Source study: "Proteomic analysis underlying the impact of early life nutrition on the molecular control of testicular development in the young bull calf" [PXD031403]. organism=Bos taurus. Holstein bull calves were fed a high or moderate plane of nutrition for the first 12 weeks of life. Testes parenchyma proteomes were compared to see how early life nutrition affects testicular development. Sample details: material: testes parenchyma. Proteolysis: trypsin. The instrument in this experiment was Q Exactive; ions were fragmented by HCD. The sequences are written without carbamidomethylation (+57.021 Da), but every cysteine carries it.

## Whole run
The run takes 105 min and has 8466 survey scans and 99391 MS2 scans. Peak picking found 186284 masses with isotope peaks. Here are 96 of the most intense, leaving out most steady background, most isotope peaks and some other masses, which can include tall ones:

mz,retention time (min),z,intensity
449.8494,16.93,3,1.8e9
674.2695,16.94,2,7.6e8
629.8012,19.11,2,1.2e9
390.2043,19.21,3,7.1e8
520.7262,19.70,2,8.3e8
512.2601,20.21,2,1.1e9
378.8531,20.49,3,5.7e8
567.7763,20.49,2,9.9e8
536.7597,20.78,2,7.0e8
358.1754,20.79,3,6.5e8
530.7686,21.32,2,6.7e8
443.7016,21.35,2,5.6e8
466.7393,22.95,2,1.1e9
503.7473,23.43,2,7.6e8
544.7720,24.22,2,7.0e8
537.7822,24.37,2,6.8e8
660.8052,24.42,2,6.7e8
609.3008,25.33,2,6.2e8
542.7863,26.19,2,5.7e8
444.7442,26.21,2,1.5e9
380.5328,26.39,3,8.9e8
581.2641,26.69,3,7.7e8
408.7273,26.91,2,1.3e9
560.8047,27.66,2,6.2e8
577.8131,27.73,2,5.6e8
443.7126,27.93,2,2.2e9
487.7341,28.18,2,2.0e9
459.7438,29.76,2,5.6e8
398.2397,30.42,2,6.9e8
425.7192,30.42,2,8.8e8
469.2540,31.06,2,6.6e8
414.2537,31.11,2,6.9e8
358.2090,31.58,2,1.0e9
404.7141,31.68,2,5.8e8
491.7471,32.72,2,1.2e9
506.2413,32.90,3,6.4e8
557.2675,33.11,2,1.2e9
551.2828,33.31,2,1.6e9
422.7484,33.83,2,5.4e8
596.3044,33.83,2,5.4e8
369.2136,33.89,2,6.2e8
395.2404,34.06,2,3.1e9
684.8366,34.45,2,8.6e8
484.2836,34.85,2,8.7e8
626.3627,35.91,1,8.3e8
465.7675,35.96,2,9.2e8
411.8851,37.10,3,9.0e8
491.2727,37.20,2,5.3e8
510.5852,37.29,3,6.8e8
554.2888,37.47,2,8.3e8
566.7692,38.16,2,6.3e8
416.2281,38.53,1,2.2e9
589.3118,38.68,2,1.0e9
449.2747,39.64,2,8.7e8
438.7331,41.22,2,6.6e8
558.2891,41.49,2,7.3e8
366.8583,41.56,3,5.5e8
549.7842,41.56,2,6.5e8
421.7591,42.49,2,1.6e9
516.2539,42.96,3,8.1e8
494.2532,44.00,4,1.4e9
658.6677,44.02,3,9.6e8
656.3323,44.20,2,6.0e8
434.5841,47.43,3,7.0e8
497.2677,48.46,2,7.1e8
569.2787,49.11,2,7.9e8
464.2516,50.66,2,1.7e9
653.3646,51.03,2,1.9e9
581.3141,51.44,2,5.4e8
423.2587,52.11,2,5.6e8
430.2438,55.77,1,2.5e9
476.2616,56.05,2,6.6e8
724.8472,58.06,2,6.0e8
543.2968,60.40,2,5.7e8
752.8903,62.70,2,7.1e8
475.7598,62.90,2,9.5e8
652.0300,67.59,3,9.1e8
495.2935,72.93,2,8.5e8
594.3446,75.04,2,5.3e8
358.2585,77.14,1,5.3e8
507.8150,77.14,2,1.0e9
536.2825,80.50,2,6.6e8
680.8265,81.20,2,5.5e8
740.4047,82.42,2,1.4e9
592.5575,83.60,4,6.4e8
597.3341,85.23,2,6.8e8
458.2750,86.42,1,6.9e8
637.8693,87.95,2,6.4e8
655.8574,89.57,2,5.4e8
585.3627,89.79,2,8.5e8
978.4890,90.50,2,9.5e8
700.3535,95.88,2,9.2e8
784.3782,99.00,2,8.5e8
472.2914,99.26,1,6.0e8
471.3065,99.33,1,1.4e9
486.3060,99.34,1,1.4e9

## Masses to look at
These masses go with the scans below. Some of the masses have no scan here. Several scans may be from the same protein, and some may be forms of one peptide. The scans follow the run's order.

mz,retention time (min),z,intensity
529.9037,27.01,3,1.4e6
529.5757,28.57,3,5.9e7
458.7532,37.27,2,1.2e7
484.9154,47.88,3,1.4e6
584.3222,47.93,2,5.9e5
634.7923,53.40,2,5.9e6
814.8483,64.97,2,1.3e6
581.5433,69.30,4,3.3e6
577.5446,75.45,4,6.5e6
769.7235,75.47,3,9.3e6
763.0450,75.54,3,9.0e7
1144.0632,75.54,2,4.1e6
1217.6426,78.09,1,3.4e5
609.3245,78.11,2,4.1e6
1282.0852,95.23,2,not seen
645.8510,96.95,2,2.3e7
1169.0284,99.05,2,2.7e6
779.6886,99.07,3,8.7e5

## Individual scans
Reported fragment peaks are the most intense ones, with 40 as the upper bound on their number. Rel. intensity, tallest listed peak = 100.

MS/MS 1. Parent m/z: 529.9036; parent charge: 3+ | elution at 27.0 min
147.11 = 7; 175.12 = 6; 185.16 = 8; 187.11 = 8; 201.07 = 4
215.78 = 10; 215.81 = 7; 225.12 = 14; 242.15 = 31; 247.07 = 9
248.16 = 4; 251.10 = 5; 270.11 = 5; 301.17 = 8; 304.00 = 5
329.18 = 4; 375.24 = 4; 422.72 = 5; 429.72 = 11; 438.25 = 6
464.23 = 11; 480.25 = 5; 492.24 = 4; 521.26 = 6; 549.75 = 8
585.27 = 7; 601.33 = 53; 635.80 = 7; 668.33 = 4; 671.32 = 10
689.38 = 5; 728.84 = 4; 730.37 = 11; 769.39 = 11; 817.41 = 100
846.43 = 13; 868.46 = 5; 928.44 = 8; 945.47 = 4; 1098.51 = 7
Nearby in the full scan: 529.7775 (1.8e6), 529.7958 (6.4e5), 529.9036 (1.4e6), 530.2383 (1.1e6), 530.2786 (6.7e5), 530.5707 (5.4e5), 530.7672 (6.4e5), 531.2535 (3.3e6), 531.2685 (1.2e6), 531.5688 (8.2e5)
Explained peaks: y1 at 147.11 | y5 at 668.33 | y6 at 769.39 | y7 at 868.46 | y8²⁺ at 492.24 | y9 at 1098.51 | y9²⁺ at 549.75 | y10²⁺ at 585.27 | y11²⁺ at 635.80 | y12²⁺ at 671.32 | y13²⁺ at 728.84 | b2 at 247.07
Assignment: MDATAN[Deamidated]DVTSDRYK (0.99)
Protein: Protein disulfide-isomerase A4 (PDIA4, Q29RV1)

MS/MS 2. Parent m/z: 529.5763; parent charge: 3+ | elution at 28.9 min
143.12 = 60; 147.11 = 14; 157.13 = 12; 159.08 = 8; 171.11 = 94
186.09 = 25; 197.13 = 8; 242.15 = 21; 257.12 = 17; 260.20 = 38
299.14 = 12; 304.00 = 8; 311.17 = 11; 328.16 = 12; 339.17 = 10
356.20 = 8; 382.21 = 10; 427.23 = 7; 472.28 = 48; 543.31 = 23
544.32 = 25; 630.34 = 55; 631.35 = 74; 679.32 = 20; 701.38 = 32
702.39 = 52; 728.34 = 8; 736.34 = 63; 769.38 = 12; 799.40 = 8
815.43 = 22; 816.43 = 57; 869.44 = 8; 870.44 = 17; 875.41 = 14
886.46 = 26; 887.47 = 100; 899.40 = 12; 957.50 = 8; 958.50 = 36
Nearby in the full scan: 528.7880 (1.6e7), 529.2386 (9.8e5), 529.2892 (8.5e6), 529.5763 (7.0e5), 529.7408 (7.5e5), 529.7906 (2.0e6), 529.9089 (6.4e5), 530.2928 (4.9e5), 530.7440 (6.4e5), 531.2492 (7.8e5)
Compared with scan 1, the neutral mass is about 0.98 Da lighter. Shared peaks include scan 1's y1 and y6. Moved by the same mass, divided by the ion's charge: scan 1's y13²⁺ to 728.34.
Explained peaks: y1 at 147.11 | y6 at 769.38 | y13²⁺ at 728.34
Assignment: MDATANDVTSDRYK (0.60)
Protein: Protein disulfide-isomerase A4 (PDIA4, Q29RV1), if the peptide is right
Another precursor seems to contribute: VAANASAPDLK, 2+, precursor 528.79. Ions: b2 at 171.11 | b3 at 242.15 | y2 at 260.20 | b4 at 356.20 | b5 at 427.23 | y4 at 472.28 | y5 at 543.31 | y6 at 630.34 | y7 at 701.38 | y8 at 815.43 | y9 at 886.46 | y10 at 957.50

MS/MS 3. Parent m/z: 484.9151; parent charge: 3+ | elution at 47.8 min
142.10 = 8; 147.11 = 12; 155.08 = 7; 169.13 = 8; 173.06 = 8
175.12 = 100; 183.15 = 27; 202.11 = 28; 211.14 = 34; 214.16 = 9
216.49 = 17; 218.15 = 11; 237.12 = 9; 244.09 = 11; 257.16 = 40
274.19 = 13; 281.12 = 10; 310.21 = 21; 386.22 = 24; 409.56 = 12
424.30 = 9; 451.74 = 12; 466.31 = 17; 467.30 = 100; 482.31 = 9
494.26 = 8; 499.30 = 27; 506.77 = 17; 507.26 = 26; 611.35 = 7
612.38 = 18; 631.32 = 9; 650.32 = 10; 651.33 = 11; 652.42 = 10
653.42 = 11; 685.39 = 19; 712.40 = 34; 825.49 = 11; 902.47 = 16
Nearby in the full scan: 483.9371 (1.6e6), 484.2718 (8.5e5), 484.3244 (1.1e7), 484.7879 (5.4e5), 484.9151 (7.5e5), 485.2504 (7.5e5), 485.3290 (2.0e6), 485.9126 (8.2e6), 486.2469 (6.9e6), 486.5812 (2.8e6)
Explained peaks: y1 at 147.11 | y4 at 482.31 | y5 at 611.35 | y6 at 712.40 | y7 at 825.49
Assignment: DST[Dehydrated]EAAAITEHVVK (0.10); D[Dehydrated]STEAAAITEHVVK (0.10); DSTE[Dehydrated]AAAITEHVVK (0.10); DS[Dehydrated]TEAAAITEHVVK (0.05)
Protein: Protein disulfide-isomerase A4 (PDIA4, Q29RV1), if the peptide is right

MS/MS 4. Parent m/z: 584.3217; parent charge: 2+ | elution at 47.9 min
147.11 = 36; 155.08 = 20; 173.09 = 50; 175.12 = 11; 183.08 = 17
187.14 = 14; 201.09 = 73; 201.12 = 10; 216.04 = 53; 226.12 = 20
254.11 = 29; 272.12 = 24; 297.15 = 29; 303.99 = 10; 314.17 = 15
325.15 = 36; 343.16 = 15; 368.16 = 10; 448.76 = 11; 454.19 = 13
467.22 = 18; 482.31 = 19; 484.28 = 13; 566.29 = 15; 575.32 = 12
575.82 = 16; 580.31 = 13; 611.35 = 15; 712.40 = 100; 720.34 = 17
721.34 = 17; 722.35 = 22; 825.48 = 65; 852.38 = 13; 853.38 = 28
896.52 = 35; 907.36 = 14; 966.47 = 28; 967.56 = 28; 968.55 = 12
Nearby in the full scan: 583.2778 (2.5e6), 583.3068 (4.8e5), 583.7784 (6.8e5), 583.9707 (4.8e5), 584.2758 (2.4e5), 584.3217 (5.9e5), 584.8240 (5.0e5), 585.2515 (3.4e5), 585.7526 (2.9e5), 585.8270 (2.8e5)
Explained peaks: y1 at 147.11 | y4 at 482.31 | y5 at 611.35 | y6 at 712.40 | y7 at 825.48 | y8 at 896.52 | y8²⁺ at 448.76 | y9 at 967.56 | y9²⁺ at 484.28 | b2 at 201.09 | b3 at 272.12 | b4 at 343.16 | b2-H2O at 183.08 | b3-H2O at 254.11 | b4-H2O at 325.15 | a2 at 173.09 | parent-H2O²⁺ at 575.32 | internal-TEH at 368.16 | internal-TEHV at 467.22 | parent-H2O²⁺ isotope at 575.82
Assignment: EAAAITEHVVK (0.99)
Protein: Protein disulfide-isomerase A4 (PDIA4, Q29RV1)

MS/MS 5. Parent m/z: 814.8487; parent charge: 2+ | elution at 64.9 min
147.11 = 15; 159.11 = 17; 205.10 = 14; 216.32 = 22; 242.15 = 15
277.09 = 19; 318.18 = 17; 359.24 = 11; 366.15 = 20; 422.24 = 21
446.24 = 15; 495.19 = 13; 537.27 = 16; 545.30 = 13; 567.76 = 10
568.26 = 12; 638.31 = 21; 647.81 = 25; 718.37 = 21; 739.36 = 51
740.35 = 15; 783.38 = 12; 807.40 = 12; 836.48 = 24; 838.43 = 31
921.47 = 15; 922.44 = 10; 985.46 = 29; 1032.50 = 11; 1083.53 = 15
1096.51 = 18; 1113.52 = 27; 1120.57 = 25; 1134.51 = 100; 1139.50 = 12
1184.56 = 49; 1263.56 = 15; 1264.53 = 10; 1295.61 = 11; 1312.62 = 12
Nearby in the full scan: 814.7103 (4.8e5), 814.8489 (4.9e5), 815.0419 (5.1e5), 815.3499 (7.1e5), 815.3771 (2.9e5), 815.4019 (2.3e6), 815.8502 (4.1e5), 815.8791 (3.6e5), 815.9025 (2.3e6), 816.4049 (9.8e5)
Explained peaks: y3 at 359.24 | y5 at 545.30 | y7 at 807.40 | y10 at 1134.51 | y10²⁺ at 567.76 | y11 at 1263.56 | b3 at 366.15 | b4 at 495.19 | y10²⁺ isotope at 568.26
Assignment: FAM[Oxidation]EPDDFDADALR (0.90)
Protein: Protein disulfide-isomerase A4 (PDIA4, Q29RV1)

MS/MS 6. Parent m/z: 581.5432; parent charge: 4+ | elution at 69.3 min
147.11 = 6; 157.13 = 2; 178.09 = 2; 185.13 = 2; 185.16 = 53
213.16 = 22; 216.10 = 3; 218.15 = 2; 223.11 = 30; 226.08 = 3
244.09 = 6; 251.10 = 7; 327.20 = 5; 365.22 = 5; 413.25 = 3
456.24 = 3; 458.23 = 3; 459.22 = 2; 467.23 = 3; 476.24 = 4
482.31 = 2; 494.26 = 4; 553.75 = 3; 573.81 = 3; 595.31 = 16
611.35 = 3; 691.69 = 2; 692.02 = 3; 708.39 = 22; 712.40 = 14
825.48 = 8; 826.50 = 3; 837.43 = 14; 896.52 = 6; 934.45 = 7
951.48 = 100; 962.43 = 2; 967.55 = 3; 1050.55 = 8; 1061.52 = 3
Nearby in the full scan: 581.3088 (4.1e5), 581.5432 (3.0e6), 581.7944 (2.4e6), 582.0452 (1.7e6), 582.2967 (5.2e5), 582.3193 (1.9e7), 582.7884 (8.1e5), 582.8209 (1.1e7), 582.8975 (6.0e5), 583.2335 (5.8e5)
Relative to scan 4, the neutral mass is about 1155.51 Da heavier. The peaks in common include that scan's y1, y4, y5, y6, y7, y8 and y9.
Explained peaks: y1 at 147.11 | y4 at 482.31 | y5 at 611.35 | y6 at 712.40 | y7 at 825.48 | y7²⁺ at 413.25 | y8 at 896.52 | y9 at 967.55 | y19³⁺ at 691.69 | b2 at 251.10 | a2 at 223.11 | internal-AAAI at 327.20 | internal-TEHV at 467.23
Assignment: SYVM[Oxidation]DIKDSTEAAAITEHVVK (0.90)
Protein: Protein disulfide-isomerase A4 (PDIA4, Q29RV1)

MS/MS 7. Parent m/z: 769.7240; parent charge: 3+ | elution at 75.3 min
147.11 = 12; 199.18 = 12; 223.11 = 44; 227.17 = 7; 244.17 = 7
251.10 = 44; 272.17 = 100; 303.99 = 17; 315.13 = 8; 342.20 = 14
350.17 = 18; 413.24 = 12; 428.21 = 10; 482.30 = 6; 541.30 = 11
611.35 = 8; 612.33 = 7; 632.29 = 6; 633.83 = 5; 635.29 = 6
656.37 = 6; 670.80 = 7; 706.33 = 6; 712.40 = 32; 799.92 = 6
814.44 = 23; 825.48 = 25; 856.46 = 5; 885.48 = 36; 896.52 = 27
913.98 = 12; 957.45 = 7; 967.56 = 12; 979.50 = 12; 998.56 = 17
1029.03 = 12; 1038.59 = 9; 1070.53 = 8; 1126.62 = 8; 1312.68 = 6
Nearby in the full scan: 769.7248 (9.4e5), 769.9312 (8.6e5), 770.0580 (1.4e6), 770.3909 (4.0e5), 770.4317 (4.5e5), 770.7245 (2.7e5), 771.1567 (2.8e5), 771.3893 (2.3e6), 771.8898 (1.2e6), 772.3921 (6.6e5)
Relative to scan 6, the neutral mass is about 15.99 Da lighter. Shared peaks include that scan's y1, y4, y5, y6, y7, y7²⁺, y8 and y9.
Explained peaks: y1 at 147.11 | y4 at 482.30 | y5 at 611.35 | y6 at 712.40 | y7 at 825.48 | y7²⁺ at 413.24 | y8 at 896.52 | y9 at 967.56 | y10 at 1038.59 | y15²⁺ at 799.92 | y16²⁺ at 856.46 | y17²⁺ at 913.98 | y18²⁺ at 979.50 | y19²⁺ at 1029.03 | b2 at 251.10 | b3 at 350.17 | b11²⁺ at 635.29 | b12²⁺ at 670.80 | b13²⁺ at 706.33 | a2 at 223.11
Assignment: SYVMDIKDSTEAAAITEHVVK (0.99)
Protein: Protein disulfide-isomerase A4 (PDIA4, Q29RV1)
Another precursor seems to contribute: LLDAQLATGGIVDPR, 2+, precursor 769.93. Ions: b2 at 227.17 | y2 at 272.17 | b3 at 342.20 | b5 at 541.30 | y6 at 656.37 | y8 at 814.44 | y9 at 885.48 | y10 at 998.56 | y11 at 1126.62 | y13 at 1312.68

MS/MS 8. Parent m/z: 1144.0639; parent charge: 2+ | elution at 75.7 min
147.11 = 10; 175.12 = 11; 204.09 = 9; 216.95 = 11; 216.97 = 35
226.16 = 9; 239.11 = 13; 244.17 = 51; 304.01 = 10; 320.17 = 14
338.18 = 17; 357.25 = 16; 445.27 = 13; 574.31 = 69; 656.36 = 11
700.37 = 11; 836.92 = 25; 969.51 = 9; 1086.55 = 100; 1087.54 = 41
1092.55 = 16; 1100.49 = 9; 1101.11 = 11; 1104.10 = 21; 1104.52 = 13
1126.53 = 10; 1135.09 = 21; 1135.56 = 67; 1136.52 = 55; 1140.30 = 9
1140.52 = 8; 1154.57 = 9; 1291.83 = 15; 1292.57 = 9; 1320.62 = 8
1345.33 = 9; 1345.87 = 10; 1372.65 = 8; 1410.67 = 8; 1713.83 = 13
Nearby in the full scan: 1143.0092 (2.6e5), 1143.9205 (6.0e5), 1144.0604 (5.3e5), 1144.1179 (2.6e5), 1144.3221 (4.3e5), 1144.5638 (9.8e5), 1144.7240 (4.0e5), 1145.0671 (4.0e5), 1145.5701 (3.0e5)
Explained peaks: y1 at 175.12 | y4 at 445.27 | y5 at 574.31 | y13²⁺ at 700.37 | y16²⁺ at 836.92 | y21²⁺ at 1086.55 | b17 at 1713.83 | y9-NH3 at 969.51 | parent-NH3²⁺ at 1135.56
Assignment: DLGLSESGEEVNAAILDEGGRR (0.90)
Protein: Protein disulfide-isomerase A4 (PDIA4, Q29RV1)

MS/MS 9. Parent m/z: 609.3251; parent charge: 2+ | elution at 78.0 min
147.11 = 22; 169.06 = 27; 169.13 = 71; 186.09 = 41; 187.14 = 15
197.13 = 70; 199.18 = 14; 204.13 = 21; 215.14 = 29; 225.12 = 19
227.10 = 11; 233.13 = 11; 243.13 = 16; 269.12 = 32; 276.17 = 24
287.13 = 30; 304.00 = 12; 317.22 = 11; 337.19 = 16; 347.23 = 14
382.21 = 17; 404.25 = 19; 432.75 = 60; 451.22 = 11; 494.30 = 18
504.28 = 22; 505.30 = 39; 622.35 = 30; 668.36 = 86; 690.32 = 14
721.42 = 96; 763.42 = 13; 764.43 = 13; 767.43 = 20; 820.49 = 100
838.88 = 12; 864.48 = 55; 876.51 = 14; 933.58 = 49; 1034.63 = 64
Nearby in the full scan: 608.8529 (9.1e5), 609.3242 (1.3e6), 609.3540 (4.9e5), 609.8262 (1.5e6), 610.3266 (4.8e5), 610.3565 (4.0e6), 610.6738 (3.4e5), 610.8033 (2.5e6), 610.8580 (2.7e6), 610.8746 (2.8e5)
Explained peaks: y1 at 147.11 | y2 at 204.13 | y3 at 317.22 | y4 at 404.25 | y5 at 505.30 | y6 at 668.36 | y7 at 767.43 | y8 at 864.48 | y8²⁺ at 432.75 | b2 at 225.12 | b4 at 451.22 | a2 at 197.13
Assignment: [Gln->pyro-Glu]-QLEPVYTSLGK (0.99)
Protein: Protein disulfide-isomerase A4 (PDIA4, Q29RV1)

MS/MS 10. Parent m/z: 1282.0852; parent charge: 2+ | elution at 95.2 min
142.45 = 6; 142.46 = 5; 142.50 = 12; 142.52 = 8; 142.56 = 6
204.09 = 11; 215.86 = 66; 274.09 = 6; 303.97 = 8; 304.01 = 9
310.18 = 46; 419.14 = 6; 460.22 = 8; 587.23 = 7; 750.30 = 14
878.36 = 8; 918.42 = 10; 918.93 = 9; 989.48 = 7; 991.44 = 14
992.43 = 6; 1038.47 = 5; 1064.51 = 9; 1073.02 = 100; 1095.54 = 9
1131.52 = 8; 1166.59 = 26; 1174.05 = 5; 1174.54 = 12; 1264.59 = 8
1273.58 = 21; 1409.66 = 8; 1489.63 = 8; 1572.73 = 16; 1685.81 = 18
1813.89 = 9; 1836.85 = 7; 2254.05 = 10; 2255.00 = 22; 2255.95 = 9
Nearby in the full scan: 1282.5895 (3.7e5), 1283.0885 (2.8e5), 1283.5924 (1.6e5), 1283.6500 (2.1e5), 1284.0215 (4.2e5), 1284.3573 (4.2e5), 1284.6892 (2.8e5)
Explained peaks: y2 at 310.18 | y9 at 1095.54 | y10 at 1166.59 | y12 at 1409.66 | y13 at 1572.73 | y14 at 1685.81 | y15 at 1813.89 | y18²⁺ at 1073.02 | y20²⁺ at 1174.05 | b4 at 419.14 | b6 at 587.23 | b7 at 750.30 | b8 at 878.36 | b9 at 991.44 | y11-NH3 at 1264.59 | y18-NH3²⁺ at 1064.51 | parent-NH3²⁺ at 1273.58 | internal-PAYQ at 460.22 | y20²⁺ isotope at 1174.54
Assignment: SESDPAYQLYQDAANSLREDYK (0.90)
Protein: Protein disulfide-isomerase A4 (PDIA4, Q29RV1)

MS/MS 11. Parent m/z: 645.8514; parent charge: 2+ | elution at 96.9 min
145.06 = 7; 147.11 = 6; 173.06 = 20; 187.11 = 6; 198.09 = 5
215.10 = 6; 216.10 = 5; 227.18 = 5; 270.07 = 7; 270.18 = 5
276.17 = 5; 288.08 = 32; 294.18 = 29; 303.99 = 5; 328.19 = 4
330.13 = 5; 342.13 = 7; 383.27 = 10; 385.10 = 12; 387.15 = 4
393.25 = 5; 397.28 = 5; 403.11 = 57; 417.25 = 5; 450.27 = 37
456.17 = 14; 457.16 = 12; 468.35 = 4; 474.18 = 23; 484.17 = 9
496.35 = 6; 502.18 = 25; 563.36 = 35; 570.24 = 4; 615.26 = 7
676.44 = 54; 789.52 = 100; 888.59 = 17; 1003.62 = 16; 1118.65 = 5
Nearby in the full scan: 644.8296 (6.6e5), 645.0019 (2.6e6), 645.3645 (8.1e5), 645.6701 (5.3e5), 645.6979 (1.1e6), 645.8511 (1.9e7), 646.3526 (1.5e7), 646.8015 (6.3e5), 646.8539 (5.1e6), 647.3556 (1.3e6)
Explained peaks: y1 at 147.11 | y2 at 294.18 | y3 at 393.25 | y4 at 450.27 | y5 at 563.36 | y6 at 676.44 | y7 at 789.52 | y8 at 888.59 | y9 at 1003.62 | y10 at 1118.65 | b2 at 173.06 | b3 at 288.08 | b4 at 403.11 | b5 at 502.18 | b6 at 615.26 | y2-H2O at 276.17 | b3-H2O at 270.07 | b4-H2O at 385.10 | b5-H2O at 484.17 | a2 at 145.06 | a5 at 474.18 | internal-DV-CO at 187.11 | internal-DV at 215.10 | internal-II at 227.18 | internal-IGV at 270.18 | internal-DVI at 328.19 | internal-DDV at 330.13 | internal-IIGV at 383.27 | internal-GDDV at 387.15 | internal-IIIG at 397.28 | internal-IGVF at 417.25
Assignment: DGDDVIIIGVFK (0.99)
Protein: Protein disulfide-isomerase A4 (PDIA4, Q29RV1)

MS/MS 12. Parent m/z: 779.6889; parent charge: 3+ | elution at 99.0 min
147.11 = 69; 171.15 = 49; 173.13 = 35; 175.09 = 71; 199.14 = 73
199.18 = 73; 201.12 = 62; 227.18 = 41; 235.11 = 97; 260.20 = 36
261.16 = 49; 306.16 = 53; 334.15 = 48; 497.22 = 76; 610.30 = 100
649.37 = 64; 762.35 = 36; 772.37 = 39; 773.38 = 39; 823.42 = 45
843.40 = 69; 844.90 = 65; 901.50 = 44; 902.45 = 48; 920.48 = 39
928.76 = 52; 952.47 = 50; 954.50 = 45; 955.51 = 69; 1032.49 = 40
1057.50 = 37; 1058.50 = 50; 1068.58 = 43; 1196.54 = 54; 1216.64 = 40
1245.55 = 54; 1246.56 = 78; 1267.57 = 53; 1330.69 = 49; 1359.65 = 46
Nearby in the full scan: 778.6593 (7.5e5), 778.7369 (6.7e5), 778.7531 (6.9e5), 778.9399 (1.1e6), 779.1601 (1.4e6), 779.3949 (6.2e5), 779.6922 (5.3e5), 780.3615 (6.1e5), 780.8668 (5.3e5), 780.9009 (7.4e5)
Explained peaks: y1 at 147.11 | y2 at 260.20 | y7 at 823.42 | y8 at 952.47 | y10 at 1196.54 | y11 at 1267.57 | y15²⁺ at 843.40 | a2 at 235.11
Assignment: DFPEYTFAVADEEDFATELK (0.90)
Protein: Protein disulfide-isomerase A4 (PDIA4, Q29RV1)

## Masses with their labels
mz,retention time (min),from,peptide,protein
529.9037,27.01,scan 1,MDATAN[Deamidated]DVTSDRYK,PDIA4
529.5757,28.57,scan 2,MDATANDVTSDRYK (uncertain),"PDIA4, if the peptide is right"
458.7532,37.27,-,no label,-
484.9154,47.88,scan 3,DST[Dehydrated]EAAAITEHVVK (only a guess),"PDIA4, if the peptide is right"
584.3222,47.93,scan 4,EAAAITEHVVK,PDIA4
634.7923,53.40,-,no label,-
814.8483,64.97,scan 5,FAM[Oxidation]EPDDFDADALR,PDIA4
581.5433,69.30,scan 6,SYVM[Oxidation]DIKDSTEAAAITEHVVK,PDIA4
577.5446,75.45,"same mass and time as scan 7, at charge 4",SYVMDIKDSTEAAAITEHVVK,PDIA4
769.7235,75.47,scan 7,SYVMDIKDSTEAAAITEHVVK,PDIA4
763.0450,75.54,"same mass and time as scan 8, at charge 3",DLGLSESGEEVNAAILDEGGRR,PDIA4
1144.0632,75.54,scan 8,DLGLSESGEEVNAAILDEGGRR,PDIA4
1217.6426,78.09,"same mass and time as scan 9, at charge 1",[Gln->pyro-Glu]-QLEPVYTSLGK,PDIA4
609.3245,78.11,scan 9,[Gln->pyro-Glu]-QLEPVYTSLGK,PDIA4
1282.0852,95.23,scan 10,SESDPAYQLYQDAANSLREDYK,PDIA4
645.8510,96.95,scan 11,DGDDVIIIGVFK,PDIA4
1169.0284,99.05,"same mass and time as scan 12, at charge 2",DFPEYTFAVADEEDFATELK,PDIA4
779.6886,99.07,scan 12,DFPEYTFAVADEEDFATELK,PDIA4

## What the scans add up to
- Scans 1, 4, 5, 6, 7, 8, 9, 10, 11 and 12: 9 peptides of Protein disulfide-isomerase A4 (PDIA4, Q29RV1). These scans cover residues 301-334, 370-390, 442-497, 558-568 and 581-594 of its 643 residues. Scans 2 and 3 may belong here too.